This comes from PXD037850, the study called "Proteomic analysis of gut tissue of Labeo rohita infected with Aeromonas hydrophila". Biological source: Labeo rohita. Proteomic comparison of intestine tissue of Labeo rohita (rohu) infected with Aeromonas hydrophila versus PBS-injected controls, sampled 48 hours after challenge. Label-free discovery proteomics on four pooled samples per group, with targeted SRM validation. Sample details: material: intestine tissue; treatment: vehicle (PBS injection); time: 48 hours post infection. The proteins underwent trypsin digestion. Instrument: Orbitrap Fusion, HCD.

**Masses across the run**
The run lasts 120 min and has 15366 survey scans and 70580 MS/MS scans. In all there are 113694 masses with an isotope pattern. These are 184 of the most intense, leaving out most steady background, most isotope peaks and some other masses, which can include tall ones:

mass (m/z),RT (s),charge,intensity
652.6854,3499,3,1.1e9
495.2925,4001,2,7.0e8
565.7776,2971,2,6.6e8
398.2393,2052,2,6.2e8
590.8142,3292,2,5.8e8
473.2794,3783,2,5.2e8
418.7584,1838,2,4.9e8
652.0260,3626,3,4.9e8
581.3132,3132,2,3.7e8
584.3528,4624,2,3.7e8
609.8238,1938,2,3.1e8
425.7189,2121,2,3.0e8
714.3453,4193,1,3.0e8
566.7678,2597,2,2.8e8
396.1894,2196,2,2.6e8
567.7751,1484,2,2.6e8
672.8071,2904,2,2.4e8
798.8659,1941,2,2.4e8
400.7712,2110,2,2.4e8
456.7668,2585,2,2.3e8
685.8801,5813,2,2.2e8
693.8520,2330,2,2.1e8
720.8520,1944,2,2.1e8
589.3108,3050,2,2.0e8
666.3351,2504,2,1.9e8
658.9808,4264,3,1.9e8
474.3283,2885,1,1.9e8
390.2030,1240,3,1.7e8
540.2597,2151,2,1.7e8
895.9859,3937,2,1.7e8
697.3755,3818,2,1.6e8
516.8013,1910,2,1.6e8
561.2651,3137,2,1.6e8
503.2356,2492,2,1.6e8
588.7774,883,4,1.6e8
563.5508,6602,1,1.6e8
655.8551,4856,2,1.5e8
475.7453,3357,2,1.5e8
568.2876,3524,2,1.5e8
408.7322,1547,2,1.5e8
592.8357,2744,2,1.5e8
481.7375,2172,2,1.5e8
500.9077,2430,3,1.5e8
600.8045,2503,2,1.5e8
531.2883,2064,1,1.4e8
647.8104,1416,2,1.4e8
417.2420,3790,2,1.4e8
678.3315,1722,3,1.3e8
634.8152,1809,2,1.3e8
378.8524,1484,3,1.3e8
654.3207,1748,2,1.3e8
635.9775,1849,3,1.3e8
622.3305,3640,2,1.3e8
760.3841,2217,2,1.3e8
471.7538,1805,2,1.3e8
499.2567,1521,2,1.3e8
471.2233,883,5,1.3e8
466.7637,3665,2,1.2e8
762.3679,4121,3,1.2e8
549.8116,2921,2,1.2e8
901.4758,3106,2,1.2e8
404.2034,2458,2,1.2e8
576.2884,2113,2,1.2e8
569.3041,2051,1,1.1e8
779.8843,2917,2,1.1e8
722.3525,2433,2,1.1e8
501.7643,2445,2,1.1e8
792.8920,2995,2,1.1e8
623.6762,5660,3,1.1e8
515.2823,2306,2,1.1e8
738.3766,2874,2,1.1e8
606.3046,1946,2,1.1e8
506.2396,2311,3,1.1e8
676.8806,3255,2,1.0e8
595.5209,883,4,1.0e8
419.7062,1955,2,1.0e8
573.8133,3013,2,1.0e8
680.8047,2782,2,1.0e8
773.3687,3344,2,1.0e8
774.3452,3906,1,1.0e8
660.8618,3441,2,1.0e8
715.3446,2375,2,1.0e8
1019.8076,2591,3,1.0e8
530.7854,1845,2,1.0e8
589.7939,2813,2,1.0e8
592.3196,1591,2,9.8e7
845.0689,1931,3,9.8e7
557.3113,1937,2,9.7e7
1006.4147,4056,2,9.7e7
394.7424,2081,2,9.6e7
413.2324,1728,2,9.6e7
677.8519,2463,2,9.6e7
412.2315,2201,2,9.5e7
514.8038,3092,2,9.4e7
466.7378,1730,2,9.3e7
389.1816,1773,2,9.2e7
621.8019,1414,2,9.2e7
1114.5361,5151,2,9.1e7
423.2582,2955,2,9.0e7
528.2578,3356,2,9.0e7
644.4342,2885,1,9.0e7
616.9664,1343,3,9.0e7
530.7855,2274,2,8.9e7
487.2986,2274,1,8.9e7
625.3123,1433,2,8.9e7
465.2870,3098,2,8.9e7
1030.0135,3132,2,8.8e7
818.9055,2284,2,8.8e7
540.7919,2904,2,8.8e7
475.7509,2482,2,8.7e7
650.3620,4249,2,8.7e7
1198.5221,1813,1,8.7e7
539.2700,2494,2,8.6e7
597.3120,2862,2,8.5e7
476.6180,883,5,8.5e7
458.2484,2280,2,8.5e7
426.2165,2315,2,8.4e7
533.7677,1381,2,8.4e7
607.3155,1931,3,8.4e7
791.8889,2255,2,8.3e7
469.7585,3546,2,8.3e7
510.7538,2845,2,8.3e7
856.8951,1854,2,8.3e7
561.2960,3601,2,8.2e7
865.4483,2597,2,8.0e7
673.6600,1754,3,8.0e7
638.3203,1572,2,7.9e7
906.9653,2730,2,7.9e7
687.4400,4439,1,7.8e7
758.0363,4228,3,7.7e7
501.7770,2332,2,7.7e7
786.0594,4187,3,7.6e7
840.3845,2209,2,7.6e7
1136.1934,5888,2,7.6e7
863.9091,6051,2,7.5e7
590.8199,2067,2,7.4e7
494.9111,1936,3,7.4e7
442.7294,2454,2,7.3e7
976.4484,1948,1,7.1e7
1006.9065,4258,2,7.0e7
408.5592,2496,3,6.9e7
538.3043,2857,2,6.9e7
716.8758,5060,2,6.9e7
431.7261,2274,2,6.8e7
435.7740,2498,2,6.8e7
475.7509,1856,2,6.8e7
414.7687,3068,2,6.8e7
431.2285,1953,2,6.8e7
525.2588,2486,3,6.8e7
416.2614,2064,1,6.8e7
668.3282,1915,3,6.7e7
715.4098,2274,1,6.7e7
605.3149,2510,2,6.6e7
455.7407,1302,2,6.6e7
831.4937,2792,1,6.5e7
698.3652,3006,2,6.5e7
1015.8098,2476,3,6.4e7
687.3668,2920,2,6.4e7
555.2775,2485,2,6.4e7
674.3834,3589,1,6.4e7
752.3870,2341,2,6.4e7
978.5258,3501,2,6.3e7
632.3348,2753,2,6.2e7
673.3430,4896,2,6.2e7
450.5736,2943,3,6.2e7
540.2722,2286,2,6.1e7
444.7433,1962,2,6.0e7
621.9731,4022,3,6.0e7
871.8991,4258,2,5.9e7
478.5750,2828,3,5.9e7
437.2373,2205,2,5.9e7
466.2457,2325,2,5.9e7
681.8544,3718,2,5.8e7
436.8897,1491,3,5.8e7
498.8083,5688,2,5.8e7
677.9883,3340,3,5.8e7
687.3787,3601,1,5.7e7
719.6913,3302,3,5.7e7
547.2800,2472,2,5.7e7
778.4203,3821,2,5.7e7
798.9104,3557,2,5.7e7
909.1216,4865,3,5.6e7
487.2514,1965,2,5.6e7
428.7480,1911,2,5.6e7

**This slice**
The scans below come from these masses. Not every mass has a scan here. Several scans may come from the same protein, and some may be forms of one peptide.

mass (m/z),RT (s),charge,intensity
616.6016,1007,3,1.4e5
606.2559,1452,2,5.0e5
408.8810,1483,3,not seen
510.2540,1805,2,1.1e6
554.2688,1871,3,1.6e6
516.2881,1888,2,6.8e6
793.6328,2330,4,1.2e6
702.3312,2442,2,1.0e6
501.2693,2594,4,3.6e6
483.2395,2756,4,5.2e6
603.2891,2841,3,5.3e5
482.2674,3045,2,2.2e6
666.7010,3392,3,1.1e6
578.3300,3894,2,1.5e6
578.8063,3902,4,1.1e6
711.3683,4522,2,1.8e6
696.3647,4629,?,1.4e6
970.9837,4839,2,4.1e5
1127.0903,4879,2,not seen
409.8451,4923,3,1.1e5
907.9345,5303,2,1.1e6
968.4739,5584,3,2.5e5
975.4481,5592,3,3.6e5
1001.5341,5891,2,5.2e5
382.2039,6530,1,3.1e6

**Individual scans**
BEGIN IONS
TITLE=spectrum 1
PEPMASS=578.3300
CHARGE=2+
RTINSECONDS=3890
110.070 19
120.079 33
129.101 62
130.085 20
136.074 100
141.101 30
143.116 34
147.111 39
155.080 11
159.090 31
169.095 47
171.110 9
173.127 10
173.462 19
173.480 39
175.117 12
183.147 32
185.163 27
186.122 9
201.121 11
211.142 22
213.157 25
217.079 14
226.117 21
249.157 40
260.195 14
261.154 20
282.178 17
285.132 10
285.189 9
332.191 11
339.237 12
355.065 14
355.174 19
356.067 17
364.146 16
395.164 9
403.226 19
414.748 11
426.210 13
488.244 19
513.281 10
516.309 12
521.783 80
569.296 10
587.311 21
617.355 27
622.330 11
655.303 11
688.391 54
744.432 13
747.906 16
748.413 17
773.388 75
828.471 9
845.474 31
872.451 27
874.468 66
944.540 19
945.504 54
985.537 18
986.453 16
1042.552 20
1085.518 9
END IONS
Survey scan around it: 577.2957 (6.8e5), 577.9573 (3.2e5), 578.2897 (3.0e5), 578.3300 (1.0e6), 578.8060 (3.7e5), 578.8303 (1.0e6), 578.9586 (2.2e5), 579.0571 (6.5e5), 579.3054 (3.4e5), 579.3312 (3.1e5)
Candidate sequences:
  IPAWATIAANK	99%
Fragment assignments: y1 (147.11), y2 (261.15), y3 (332.19), y4 (403.23), y5 (516.31), y6 (617.36), y7 (688.39), y8 (874.47), y9 (945.50), y10 (1042.55), y10^2 (521.78), b2 (211.14), b3 (282.18), y1-H2O (129.10), y1-NH3 (130.09), b6-H2O (622.33), a2 (183.15), internal-PAW (355.17), internal-PAWA (426.21), immonium W (159.09)

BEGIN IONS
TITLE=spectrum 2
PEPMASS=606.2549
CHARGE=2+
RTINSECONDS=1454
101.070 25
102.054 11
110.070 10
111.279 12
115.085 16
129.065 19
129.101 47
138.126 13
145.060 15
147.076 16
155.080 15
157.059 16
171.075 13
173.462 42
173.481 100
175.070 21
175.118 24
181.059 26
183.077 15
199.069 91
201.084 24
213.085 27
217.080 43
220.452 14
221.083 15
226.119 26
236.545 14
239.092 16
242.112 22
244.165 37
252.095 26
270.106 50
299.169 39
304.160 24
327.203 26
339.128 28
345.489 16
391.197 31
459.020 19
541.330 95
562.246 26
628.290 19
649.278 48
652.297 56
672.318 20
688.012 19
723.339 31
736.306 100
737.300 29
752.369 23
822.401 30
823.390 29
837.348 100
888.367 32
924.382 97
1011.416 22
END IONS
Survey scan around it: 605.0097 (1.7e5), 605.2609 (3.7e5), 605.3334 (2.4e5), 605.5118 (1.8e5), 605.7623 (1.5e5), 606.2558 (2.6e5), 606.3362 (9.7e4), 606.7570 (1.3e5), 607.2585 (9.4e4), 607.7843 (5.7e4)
Candidate sequences:
  [+42.0106]-ASSSTSSEEER	99%
Fragment assignments: y1 (175.12), y2 (304.16), y4 (562.25), y5 (649.28), y6 (736.31), y7 (837.35), y8 (924.38), y9 (1011.42), b2 (201.08), b2-H2O (183.08), b3-H2O (270.11), immonium E (102.05)

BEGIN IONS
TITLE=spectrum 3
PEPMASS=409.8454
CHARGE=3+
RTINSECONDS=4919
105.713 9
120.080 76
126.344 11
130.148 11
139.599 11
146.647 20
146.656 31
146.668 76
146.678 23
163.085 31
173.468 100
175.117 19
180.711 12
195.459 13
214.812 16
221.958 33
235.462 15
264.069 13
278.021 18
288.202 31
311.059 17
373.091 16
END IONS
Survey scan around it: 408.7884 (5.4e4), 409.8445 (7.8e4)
Candidate sequences: unassigned

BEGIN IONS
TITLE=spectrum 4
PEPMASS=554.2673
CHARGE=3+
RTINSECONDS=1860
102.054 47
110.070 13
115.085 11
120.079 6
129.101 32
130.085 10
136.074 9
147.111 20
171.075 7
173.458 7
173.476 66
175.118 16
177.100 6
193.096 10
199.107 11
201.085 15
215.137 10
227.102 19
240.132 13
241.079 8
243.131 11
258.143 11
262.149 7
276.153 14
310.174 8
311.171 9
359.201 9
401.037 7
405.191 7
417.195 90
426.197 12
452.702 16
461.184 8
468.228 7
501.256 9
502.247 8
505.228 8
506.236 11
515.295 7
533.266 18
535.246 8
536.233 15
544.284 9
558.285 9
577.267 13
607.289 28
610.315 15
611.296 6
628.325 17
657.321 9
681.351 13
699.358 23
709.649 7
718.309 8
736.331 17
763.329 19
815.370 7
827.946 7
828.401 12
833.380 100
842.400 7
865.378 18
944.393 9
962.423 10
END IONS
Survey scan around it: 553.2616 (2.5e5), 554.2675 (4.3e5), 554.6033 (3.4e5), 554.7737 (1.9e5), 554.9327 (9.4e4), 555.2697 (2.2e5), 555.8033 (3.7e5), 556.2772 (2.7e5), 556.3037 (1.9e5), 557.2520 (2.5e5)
Candidate sequences:
  EKDLAAAEPETTEEK	99%
Fragment assignments: y1 (147.11), y2 (276.15), y3 (405.19), y4 (506.24), y5 (607.29), y6 (736.33), y7 (833.38), y7^2 (417.20), y8 (962.42), b2 (258.14), b6 (628.33), b7 (699.36), b8 (828.40), y1-H2O (129.10), y1-NH3 (130.09), y7-H2O (815.37), b2-H2O (240.13), b6-H2O (610.32), b6-NH3 (611.30), b7-H2O (681.35), a1 (102.05), internal-EP-CO (199.11), internal-AE (201.09), internal-EP (227.10), internal-ETTE (461.18)

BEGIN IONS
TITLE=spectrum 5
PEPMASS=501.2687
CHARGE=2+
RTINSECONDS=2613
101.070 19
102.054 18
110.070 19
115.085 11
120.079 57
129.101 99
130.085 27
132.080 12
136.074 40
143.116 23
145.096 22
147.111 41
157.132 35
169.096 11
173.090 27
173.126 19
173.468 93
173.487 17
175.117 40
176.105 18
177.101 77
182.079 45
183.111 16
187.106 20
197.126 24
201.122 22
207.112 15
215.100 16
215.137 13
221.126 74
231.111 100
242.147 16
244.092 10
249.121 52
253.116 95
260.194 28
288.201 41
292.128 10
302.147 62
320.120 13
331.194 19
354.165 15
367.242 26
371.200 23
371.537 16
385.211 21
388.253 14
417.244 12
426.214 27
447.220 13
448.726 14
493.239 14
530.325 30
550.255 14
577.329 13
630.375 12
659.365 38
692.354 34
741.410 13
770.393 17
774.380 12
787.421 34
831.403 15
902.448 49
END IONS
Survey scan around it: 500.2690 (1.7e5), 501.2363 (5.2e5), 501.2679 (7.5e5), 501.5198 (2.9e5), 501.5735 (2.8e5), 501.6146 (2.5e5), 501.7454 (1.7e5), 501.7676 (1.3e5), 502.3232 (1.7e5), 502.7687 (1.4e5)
Candidate sequences:
  VDQELEIR	99%
Fragment assignments: y1 (175.12), y2 (288.20), y3 (417.24), y4 (530.33), y5 (659.37), y6 (787.42), y7 (902.45), b2 (215.10), y6-NH3 (770.39), y6-H2O^2 (385.21), a2 (187.11), immonium Q (101.07), immonium E (102.05)

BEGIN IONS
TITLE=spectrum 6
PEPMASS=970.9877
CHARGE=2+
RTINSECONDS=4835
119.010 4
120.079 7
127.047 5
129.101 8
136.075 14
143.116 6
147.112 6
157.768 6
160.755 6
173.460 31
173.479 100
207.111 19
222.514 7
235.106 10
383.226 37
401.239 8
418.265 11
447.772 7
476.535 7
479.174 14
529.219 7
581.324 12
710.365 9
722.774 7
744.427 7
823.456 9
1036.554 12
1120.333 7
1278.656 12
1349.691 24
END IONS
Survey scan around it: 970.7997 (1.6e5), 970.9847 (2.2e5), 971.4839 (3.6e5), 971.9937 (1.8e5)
Candidate sequences:
  SFEDLANQNVIEYGTIK	99%
Fragment assignments: y1 (147.11), y4 (418.27), y5 (581.32), y6 (710.37), y7 (823.46), y9 (1036.55), y11 (1278.66), y12 (1349.69), b2 (235.11), b4 (479.17), y1-H2O (129.10), y4-NH3 (401.24), a2 (207.11), immonium F (120.08), immonium Y (136.08)

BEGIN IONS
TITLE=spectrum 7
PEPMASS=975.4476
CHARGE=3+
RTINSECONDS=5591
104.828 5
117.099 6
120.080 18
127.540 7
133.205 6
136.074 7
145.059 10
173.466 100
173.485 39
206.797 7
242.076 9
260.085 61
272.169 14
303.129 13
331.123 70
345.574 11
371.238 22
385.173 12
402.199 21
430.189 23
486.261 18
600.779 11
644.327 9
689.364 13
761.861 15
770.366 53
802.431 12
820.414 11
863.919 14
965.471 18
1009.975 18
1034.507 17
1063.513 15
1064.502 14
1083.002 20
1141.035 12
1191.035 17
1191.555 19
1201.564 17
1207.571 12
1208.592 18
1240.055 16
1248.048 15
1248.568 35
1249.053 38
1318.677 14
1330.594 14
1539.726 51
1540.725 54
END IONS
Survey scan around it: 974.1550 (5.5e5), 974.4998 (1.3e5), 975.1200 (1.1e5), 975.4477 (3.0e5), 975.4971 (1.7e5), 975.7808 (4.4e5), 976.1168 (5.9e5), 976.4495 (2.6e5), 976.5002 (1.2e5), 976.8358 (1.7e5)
Candidate sequences:
  SGDAVDTDFSGFSVPLEHSFEVDDVPR	90%
Fragment assignments: y2 (272.17), y3 (371.24), y4 (486.26), y10^2 (600.78), y13 (1539.73), y13^2 (770.37), y22^2 (1248.05), b2 (145.06), b3 (260.09), b4 (331.12), b5 (430.19), y13-NH3^2 (761.86), b3-H2O (242.08), a4 (303.13), immonium F (120.08), y13 iso1 (1540.73)

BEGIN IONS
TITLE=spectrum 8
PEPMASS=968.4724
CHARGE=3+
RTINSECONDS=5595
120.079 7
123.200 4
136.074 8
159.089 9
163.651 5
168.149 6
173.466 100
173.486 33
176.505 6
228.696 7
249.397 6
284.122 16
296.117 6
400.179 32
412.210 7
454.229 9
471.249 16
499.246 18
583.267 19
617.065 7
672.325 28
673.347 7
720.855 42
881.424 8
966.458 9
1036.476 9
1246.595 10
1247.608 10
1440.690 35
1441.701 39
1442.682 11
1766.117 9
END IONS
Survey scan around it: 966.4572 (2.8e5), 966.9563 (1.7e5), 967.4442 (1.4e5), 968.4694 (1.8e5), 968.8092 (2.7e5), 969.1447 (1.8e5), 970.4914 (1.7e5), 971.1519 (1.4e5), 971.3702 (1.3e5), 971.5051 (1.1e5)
Candidate sequences:
  DVQGVPDAVPEGAVEPPPLDTAWAESTR	90%
Fragment assignments: y9 (1036.48), y11 (1246.60), y12^2 (672.33), y13 (1440.69), y13^2 (720.86), b4 (400.18), b5 (499.25), b9 (881.42), a5 (471.25), internal-PDA (284.12), internal-PEGAV (454.23), internal-PEGAVE (583.27), immonium W (159.09), y11 iso1 (1247.61), y13 iso1 (1441.70)

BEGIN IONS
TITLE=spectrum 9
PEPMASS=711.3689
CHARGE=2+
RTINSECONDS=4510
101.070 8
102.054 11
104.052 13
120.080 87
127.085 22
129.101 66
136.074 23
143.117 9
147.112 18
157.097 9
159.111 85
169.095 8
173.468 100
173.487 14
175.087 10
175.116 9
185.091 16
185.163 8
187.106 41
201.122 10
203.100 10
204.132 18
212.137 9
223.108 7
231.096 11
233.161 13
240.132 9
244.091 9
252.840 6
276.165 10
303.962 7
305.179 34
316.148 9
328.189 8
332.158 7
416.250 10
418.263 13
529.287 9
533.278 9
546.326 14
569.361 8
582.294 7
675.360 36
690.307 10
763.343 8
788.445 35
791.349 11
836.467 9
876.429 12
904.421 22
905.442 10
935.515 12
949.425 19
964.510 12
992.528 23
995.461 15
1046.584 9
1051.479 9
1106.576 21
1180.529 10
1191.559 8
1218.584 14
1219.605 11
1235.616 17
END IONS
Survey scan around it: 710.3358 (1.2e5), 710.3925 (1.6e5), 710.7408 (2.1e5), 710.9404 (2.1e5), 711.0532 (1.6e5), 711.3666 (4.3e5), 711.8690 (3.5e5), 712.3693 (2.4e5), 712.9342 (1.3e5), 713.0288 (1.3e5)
Candidate sequences:
  SVENGFLEQITGK	99%
Fragment assignments: y1 (147.11), y2 (204.13), y3 (305.18), y4 (418.26), y5 (546.33), y6 (675.36), y7 (788.45), y8 (935.52), y9 (992.53), y10 (1106.58), y11 (1235.62), b2 (187.11), b3 (316.15), b11 (1218.58), y1-H2O (129.10), b2-H2O (169.10), a2 (159.11), internal-EN (244.09), immonium Q (101.07), immonium E (102.05), immonium F (120.08)

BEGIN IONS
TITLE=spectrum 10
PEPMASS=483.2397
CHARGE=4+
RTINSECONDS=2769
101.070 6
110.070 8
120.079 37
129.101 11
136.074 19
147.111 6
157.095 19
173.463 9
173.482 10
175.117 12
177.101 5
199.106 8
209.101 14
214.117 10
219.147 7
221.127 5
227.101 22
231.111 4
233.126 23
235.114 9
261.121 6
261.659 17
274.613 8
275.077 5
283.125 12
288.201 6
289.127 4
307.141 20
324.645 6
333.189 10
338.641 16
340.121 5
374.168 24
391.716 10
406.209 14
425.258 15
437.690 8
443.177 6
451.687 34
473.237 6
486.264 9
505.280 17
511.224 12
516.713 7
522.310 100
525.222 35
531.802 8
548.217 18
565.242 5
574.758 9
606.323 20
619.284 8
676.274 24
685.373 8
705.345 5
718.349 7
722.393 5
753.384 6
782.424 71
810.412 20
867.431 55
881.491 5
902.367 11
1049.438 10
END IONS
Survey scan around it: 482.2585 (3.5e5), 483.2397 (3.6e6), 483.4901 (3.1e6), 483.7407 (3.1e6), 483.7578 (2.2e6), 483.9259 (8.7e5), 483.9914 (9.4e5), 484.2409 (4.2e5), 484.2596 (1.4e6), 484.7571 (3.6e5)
Candidate sequences:
  AHSHDQPEFVPYPHLR	99%
Fragment assignments: y1 (175.12), y2 (288.20), y3 (425.26), y4 (522.31), y4^2 (261.66), y5 (685.37), y6 (782.42), y6^2 (391.72), y7 (881.49), b2 (209.10), b5 (548.22), b5^2 (274.61), b6 (676.27), b6^2 (338.64), b8 (902.37), b8^2 (451.69), b9 (1049.44), b9^2 (525.22), b10^2 (574.76), y4-NH3 (505.28), b8-NH3^2 (443.18), b9-NH3^2 (516.71), internal-PE-CO (199.11), internal-PE (227.10), internal-PY-CO (233.13), internal-PY (261.12), internal-SHD (340.12), internal-PEF (374.17), internal-PEFV (473.24), immonium Q (101.07), immonium H (110.07), immonium F (120.08), immonium Y (136.07)

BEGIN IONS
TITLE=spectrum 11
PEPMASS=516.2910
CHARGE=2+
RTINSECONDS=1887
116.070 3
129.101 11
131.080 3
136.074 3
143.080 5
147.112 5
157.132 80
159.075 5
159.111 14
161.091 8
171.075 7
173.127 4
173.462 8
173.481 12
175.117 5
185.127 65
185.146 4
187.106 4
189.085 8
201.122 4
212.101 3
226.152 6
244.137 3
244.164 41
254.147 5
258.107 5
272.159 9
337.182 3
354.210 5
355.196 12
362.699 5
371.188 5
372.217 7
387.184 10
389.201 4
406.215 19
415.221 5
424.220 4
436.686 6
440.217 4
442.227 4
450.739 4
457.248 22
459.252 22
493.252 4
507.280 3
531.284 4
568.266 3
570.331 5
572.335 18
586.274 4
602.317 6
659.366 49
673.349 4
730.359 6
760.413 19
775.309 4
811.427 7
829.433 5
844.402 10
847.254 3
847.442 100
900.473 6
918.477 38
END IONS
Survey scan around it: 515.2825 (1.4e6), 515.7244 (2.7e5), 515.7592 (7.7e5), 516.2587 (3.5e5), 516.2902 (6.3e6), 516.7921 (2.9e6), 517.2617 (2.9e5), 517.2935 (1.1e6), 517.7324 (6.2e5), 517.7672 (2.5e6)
Candidate sequences:
  LASTSLSQPK	99%
Fragment assignments: y1 (147.11), y2 (244.16), y3 (372.22), y4 (459.25), y5 (572.34), y6 (659.37), y7 (760.41), y8 (847.44), y9 (918.48), b2 (185.13), b3 (272.16), y1-H2O (129.10), y2-H2O (226.15), y3-H2O (354.21), y8-H2O (829.43), y8-H2O^2 (415.22), y9-H2O (900.47), y9-H2O^2 (450.74), b3-H2O (254.15), b4-H2O (355.20), b5-H2O (442.23), a2 (157.13), precursor-H2O^2 (507.28), internal-AS-CO (131.08), internal-AS (159.08), internal-ST-CO (161.09), internal-ST-H2O (171.08), internal-SL-CO (173.13), internal-ST (189.09), internal-SL (201.12), internal-STSL (389.20)

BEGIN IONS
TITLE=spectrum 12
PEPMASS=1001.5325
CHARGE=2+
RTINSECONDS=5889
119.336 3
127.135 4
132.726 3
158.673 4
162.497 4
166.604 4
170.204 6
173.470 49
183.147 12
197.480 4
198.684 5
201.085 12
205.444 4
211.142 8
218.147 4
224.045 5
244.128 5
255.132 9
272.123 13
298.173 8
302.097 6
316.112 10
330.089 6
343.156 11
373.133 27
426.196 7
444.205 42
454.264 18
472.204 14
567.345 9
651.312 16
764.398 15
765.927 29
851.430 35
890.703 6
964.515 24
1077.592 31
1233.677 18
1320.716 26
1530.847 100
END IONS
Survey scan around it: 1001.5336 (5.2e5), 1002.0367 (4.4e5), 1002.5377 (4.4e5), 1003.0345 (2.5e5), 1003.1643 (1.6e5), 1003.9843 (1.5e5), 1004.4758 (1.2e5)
Candidate sequences:
  AEDGVPLSGVLLSLSGANFR	99%
Fragment assignments: y6 (651.31), y7 (764.40), y8 (851.43), y9 (964.52), y10 (1077.59), y12 (1233.68), y13 (1320.72), y15 (1530.85), y15^2 (765.93), b2 (201.09), b3 (316.11), b4 (373.13), b5 (472.20), a5 (444.21), internal-PL-CO (183.15), internal-PL (211.14), internal-SGV (244.13), internal-DGV (272.12), internal-PLS (298.17), internal-EDG (302.10), internal-PLSGV (454.26), internal-PLSGVL (567.35)

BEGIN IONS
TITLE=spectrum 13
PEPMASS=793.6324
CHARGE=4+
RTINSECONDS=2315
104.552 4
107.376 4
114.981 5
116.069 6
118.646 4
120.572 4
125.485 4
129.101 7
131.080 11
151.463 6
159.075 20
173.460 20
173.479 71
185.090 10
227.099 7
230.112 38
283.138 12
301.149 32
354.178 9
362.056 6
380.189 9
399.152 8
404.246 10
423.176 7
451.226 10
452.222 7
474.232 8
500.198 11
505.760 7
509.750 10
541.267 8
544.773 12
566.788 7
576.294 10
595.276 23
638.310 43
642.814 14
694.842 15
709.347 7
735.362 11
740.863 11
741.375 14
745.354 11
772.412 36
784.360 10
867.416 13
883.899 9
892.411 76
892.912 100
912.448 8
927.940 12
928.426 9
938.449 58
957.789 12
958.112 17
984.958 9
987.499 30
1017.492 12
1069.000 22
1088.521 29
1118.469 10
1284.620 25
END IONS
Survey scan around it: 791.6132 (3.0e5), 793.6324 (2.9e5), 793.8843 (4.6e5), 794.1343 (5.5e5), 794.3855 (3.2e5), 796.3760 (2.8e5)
Candidate sequences:
  SAAAPPKEDAPPANAPEGDTPAEGSAPVGDKEK	90%
Fragment assignments: y3 (404.25), y5 (576.29), y7 (772.41), y10 (987.50), y13 (1284.62), y13^2 (642.81), y18^2 (892.41), y18^3 (595.28), y19^2 (927.94), y20^2 (984.96), y22^2 (1069.00), y23^3 (745.35), y29^3 (957.79), b2 (159.08), b3 (230.11), b4 (301.15), b9 (867.42), b10 (938.45), b12^2 (566.79), b15^2 (694.84), y1-H2O (129.10), y18-NH3^2 (883.90), b4-H2O (283.14), b5-H2O (380.19), b8-NH3 (735.36), b11-H2O (1017.49), b11-NH3^2 (509.75), a2 (131.08), internal-PE (227.10), internal-PPANA (451.23), internal-PEGDT (500.20), internal-PPKEDA (638.31), y18^2 iso1 (892.91)

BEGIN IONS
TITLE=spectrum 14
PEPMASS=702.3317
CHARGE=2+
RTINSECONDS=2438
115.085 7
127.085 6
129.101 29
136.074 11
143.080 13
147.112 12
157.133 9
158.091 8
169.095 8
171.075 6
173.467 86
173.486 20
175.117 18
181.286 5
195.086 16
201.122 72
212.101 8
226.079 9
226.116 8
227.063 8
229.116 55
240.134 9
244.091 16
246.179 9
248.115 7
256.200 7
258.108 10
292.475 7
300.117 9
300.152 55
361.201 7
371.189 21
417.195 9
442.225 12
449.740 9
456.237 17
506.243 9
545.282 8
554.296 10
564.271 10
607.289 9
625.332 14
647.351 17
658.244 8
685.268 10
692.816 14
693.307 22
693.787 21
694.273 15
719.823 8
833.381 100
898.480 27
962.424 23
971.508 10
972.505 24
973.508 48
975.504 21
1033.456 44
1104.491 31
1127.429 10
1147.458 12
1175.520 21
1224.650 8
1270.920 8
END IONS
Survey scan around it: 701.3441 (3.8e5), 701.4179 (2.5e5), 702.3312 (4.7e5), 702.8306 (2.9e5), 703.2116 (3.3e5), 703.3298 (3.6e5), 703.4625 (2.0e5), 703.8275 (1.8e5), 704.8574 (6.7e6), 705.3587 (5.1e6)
Relative to scan 4, the neutral mass is about 257.13 Da lighter. The peaks in common include scan 4's y1, y4, y5, y7, y7^2 and y8. Moved by the same mass: scan 4's b6 to 371.19 (b4 here), b7 to 442.23 (b5 here).
Candidate sequences:
  DLAAAEPETTEEK	99%
Fragment assignments: y1 (147.11), y4 (506.24), y5 (607.29), y7 (833.38), y7^2 (417.20), y8 (962.42), y9 (1033.46), y10 (1104.49), b2 (229.12), b3 (300.15), b4 (371.19), b5 (442.23), y1-H2O (129.10), a2 (201.12), internal-AA-CO (115.09), internal-AA (143.08)

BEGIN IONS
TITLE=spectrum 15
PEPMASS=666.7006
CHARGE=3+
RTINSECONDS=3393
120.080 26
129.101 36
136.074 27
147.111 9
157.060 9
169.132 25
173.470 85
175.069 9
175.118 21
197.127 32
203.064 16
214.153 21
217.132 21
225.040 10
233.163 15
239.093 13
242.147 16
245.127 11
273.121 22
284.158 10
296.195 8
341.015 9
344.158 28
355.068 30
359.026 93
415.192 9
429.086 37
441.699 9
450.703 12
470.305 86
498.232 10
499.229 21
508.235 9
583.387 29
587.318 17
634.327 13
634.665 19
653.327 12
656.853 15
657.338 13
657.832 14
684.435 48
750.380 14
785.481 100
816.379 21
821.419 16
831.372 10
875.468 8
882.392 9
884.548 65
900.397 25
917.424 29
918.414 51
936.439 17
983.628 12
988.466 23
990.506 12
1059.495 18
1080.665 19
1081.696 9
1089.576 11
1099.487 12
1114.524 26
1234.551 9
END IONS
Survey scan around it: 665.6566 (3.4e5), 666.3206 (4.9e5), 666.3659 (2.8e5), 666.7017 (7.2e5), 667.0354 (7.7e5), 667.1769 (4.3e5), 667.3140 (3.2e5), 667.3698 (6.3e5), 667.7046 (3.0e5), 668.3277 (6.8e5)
Candidate sequences:
  SDTSKPNTSPVVTTLPVVR	99%
Fragment assignments: y1 (175.12), y4 (470.31), y5 (583.39), y6 (684.44), y7 (785.48), y8 (884.55), y9 (983.63), y10 (1080.67), b2 (203.06), b8 (831.37), b9 (918.41), b10^2 (508.24), b11 (1114.52), b13^2 (657.83), b9-H2O (900.40), b9-H2O^2 (450.70), b10-H2O^2 (499.23), a2 (175.07), internal-SPV (284.16), internal-PVV (296.20)

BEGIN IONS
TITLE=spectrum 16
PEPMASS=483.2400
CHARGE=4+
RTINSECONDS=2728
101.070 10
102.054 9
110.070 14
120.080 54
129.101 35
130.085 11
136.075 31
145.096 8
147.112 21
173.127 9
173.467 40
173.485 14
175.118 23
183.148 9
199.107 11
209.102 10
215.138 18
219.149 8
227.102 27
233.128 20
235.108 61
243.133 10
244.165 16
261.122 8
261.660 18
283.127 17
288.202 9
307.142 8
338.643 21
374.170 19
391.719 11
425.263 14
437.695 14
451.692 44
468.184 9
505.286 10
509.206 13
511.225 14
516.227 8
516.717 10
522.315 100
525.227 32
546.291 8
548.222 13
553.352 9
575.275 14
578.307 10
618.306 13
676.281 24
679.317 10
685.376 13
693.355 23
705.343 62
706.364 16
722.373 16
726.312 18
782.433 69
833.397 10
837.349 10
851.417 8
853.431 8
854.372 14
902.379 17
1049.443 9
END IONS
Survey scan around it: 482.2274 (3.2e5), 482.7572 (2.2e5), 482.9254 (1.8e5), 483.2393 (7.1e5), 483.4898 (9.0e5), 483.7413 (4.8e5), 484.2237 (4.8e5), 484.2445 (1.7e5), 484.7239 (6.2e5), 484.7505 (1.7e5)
Same precursor as scan 10. Recurring here: scan 10's y1, y2, y3, y4, y4^2, y5, y6 and y6^2.
Candidate sequences:
  AHSHDQPEFVPYPHLR	99%
Fragment assignments: y1 (175.12), y2 (288.20), y3 (425.26), y4 (522.32), y4^2 (261.66), y5 (685.38), y6 (782.43), y6^2 (391.72), b2 (209.10), b5 (548.22), b6 (676.28), b6^2 (338.64), b8 (902.38), b8^2 (451.69), b9 (1049.44), b9^2 (525.23), y4-NH3 (505.29), b9-H2O^2 (516.23), b9-NH3^2 (516.72), internal-PE-CO (199.11), internal-PE (227.10), internal-PY-CO (233.13), internal-PY (261.12), internal-PEF (374.17), internal-SHDQ (468.18), immonium Q (101.07), immonium E (102.05), immonium H (110.07), immonium F (120.08), immonium Y (136.08)

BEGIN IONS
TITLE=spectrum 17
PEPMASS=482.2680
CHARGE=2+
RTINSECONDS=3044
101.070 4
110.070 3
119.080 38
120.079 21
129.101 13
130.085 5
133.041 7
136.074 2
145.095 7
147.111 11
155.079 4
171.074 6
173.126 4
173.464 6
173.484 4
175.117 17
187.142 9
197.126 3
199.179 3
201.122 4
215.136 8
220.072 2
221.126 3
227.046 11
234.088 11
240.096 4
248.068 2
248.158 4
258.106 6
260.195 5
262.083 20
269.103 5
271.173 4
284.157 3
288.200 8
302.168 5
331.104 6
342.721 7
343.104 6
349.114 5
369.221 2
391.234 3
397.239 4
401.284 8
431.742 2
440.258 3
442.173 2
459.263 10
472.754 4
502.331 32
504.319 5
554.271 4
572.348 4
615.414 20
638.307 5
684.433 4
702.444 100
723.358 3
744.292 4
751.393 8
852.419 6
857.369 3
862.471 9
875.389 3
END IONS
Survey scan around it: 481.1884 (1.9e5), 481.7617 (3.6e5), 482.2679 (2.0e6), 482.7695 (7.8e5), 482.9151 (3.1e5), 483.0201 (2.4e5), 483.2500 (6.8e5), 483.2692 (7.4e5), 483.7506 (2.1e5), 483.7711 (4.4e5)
Candidate sequences:
  TC[+57.0215]SITILR	99%
Fragment assignments: y1 (175.12), y2 (288.20), y3 (401.28), y4 (502.33), y5 (615.41), y6 (702.44), y7 (862.47), y7^2 (431.74), b2 (262.08), b3 (349.11), y2-NH3 (271.17), y6-H2O (684.43), y6-H2O^2 (342.72), b3-H2O (331.10), a2 (234.09), internal-SI-CO (173.13), internal-IT-CO (187.14), internal-IT-H2O (197.13), internal-SI (201.12), internal-IT (215.14), internal-C[+57.0215]S-CO (220.07), internal-C[+57.0215]S (248.07), internal-SIT-H2O (284.16), internal-SIT (302.17), immonium C(cam) (133.04)

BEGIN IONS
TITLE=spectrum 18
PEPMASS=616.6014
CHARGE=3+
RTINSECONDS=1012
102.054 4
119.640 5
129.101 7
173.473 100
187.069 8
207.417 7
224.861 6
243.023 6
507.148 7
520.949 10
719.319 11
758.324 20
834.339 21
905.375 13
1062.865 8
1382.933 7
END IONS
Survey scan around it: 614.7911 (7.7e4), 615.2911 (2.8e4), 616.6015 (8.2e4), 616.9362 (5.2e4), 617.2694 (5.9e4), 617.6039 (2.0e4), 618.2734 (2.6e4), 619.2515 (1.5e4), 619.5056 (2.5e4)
Candidate sequences:
  KAGGEGEEANADDEEQAK	60%
  something unlisted	40%
Fragment assignments: y6 (719.32), y7 (834.34), y8 (905.38), b8 (758.32), y1-H2O (129.10), immonium E (102.05)

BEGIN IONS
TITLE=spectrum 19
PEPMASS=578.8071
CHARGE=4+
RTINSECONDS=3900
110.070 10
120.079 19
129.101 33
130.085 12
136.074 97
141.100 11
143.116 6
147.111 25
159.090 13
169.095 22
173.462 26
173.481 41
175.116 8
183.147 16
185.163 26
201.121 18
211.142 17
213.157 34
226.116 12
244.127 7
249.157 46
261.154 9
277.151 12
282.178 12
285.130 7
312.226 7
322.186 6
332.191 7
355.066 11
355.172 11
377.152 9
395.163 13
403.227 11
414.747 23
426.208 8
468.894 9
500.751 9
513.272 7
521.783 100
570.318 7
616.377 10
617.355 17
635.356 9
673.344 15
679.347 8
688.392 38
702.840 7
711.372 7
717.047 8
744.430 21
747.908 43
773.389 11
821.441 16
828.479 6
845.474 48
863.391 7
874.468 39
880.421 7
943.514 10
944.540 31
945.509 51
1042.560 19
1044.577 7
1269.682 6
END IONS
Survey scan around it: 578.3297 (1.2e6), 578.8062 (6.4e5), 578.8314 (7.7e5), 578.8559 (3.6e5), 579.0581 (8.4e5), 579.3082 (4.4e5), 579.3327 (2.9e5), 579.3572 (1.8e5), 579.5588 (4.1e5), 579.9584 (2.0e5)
Candidate sequences:
  YLEQHFPQLNVDSRPEVLK	90%
Fragment assignments: y1 (147.11), y7 (828.48), y7^2 (414.75), y8 (943.51), y9^2 (521.78), y11^2 (635.36), y13^2 (747.91), y14^2 (821.44), y17^3 (679.35), y18^3 (717.05), b2 (277.15), y1-H2O (129.10), y1-NH3 (130.09), y9-NH3^2 (513.27), a2 (249.16), internal-EQH-H2O (377.15), internal-EQH (395.16), immonium H (110.07), immonium F (120.08), immonium Y (136.07)
Another precursor seems to contribute: IPAWATIAANK (2+), giving b2 (211.14), y2 (261.15), b3 (282.18), y3 (332.19), y4 (403.23), y6 (617.36), y7 (688.39), y8 (874.47), y9 (945.51), y10 (1042.56)

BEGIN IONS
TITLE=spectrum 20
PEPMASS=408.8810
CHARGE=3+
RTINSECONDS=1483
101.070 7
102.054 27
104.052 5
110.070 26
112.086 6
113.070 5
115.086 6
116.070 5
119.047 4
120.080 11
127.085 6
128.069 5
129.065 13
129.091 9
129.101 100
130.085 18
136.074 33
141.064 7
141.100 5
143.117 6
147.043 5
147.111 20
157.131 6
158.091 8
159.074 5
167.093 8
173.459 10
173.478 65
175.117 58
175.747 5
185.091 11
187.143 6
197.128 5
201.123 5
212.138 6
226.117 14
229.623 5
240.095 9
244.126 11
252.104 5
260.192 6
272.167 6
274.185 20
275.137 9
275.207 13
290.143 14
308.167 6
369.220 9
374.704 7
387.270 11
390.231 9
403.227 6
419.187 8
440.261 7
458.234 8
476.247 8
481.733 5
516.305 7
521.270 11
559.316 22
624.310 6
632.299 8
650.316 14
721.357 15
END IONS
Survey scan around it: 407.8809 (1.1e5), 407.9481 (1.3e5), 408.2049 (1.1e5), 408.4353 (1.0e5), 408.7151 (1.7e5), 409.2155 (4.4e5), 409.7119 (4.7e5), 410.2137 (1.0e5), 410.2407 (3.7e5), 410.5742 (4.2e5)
Candidate sequences:
  KYPSVEMDKK	99%
Fragment assignments: y1 (147.11), y2 (275.21), y3 (390.23), y4 (521.27), y5 (650.32), b4 (476.25), y1-H2O (129.10), y1-NH3 (130.09), y5-H2O (632.30), b2-NH3 (275.14), b4-H2O (458.23), b4-H2O^2 (229.62), immonium E (102.05), immonium M (104.05), immonium Y (136.07)

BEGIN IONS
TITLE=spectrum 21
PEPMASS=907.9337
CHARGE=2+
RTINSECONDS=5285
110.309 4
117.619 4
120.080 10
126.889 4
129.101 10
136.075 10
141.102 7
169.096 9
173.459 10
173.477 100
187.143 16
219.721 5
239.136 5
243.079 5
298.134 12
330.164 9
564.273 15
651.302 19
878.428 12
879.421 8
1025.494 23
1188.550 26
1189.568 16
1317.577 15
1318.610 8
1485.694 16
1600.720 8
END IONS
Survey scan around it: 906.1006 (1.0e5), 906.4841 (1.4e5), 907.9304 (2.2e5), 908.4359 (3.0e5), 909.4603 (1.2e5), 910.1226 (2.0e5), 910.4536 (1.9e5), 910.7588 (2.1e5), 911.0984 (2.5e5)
Candidate sequences:
  TLDPAEYFNLSPEYR	99%
Fragment assignments: y4 (564.27), y5 (651.30), y7 (878.43), y8 (1025.49), y9 (1188.55), y10 (1317.58), y12 (1485.69), y13 (1600.72), b3 (330.16), a2 (187.14), internal-PA-CO (141.10), internal-PA (169.10), immonium F (120.08), immonium Y (136.08)

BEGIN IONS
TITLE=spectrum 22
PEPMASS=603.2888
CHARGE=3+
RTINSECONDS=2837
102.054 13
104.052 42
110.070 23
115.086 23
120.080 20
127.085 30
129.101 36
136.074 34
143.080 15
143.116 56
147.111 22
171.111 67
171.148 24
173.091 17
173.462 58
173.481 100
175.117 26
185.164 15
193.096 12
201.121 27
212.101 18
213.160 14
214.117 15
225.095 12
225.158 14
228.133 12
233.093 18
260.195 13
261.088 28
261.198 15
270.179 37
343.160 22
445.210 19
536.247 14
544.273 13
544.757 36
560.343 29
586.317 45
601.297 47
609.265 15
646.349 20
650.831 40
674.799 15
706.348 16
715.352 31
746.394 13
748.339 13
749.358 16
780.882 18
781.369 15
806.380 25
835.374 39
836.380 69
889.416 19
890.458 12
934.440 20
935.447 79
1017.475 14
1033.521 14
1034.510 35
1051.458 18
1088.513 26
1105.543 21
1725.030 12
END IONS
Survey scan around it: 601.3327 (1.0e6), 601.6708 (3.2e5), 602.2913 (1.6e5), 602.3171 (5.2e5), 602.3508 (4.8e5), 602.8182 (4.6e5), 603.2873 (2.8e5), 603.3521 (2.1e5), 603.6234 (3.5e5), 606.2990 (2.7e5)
Candidate sequences: no peptide assigned

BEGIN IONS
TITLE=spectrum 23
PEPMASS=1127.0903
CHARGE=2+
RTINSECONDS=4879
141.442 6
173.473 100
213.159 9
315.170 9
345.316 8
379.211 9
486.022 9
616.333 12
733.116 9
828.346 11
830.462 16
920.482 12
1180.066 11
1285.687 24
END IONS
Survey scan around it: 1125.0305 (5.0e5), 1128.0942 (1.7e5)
Candidate sequences:
  VLNSPDGEGVADAVVTLNNQIK	60%
  something unlisted	40%
Fragment assignments: y5 (616.33), y7 (830.46), y12 (1285.69), y18^2 (920.48), b2 (213.16)

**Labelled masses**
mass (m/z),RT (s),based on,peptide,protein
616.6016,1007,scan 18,KAGGEGEEANADDEEQAK (uncertain),"Heterochromatin protein 1-binding protein 3 (A0ABQ8M830), if the peptide is right"
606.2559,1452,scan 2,[+42.0106]-ASSSTSSEEER,Rho-related GTP-binding protein RhoG (A0A498NIJ4)
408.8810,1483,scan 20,KYPSVEMDKK,Heterochromatin protein 1-binding protein 3 (A0ABQ8M830)
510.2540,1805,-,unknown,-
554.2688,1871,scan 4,EKDLAAAEPETTEEK,Heterochromatin protein 1-binding protein 3 (A0ABQ8M830)
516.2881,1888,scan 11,LASTSLSQPK,Heterochromatin protein 1-binding protein 3 (A0ABQ8M830)
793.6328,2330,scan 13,SAAAPPKEDAPPANAPEGDTPAEGSAPVGDKEK,Heterochromatin protein 1-binding protein 3 (A0ABQ8M830)
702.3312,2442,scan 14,DLAAAEPETTEEK,Heterochromatin protein 1-binding protein 3 (A0ABQ8M830)
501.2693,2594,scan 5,VDQELEIR,CUB and zona pellucida-like domain-containing 1 (A0A498LYJ9)
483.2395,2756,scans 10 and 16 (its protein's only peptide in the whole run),AHSHDQPEFVPYPHLR,Cytochrome c oxidase subunit (A0A498L800) (rests on one peptide)
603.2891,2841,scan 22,unknown,-
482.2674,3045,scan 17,TC[+57.0215]SITILR,Heterochromatin protein 1-binding protein 3 (A0ABQ8M830)
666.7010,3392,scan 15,SDTSKPNTSPVVTTLPVVR,CUB and zona pellucida-like domain-containing 1 (A0A498LYJ9)
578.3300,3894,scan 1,IPAWATIAANK,Heterochromatin protein 1-binding protein 3 (A0ABQ8M830)
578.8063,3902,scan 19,YLEQHFPQLNVDSRPEVLK,Heterochromatin protein 1-binding protein 3 (A0ABQ8M830)
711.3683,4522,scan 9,SVENGFLEQITGK,Heterochromatin protein 1-binding protein 3 (A0ABQ8M830)
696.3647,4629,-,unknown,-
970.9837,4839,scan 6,SFEDLANQNVIEYGTIK,Phosphoinositide phospholipase C (A0A498LWN1)
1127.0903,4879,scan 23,VLNSPDGEGVADAVVTLNNQIK (uncertain),"Nodal modulator 1 (A0ABQ8MM04), if the peptide is right"
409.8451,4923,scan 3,unknown,-
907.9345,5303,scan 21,TLDPAEYFNLSPEYR,NADH dehydrogenase [ubiquinone] 1 beta subcomplex subunit 4 (A0A498N5G5)
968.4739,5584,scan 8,DVQGVPDAVPEGAVEPPPLDTAWAESTR,Rho-related GTP-binding protein RhoG (A0A498NIJ4)
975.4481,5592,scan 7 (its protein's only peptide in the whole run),SGDAVDTDFSGFSVPLEHSFEVDDVPR,ER membrane protein complex subunit 10 (A0A498L812) (rests on one peptide)
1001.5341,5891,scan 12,AEDGVPLSGVLLSLSGANFR,Nodal modulator 1 (A0ABQ8MM04)
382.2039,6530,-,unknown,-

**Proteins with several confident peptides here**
- Scans 1, 4, 9, 11, 13, 14, 17, 19 and 20: 9 peptides of Heterochromatin protein 1-binding protein 3 (H4Q32_023217, A0ABQ8M830). These scans cover residues 43-90, 156-176, 206-215, 286-304, 310-322 and 360-367 of its 574 residues. Scan 18 may belong here too.
- Scans 2 and 8: 2 peptides of Rho-related GTP-binding protein RhoG (ROHU_015839, A0A498NIJ4). These scans cover residues 2-12 and 589-616 of its 920 residues.
- Scans 5 and 15: 2 peptides of CUB and zona pellucida-like domain-containing 1 (ROHU_029813, A0A498LYJ9). These scans cover residues 45-63 and 204-211 of its 1518 residues.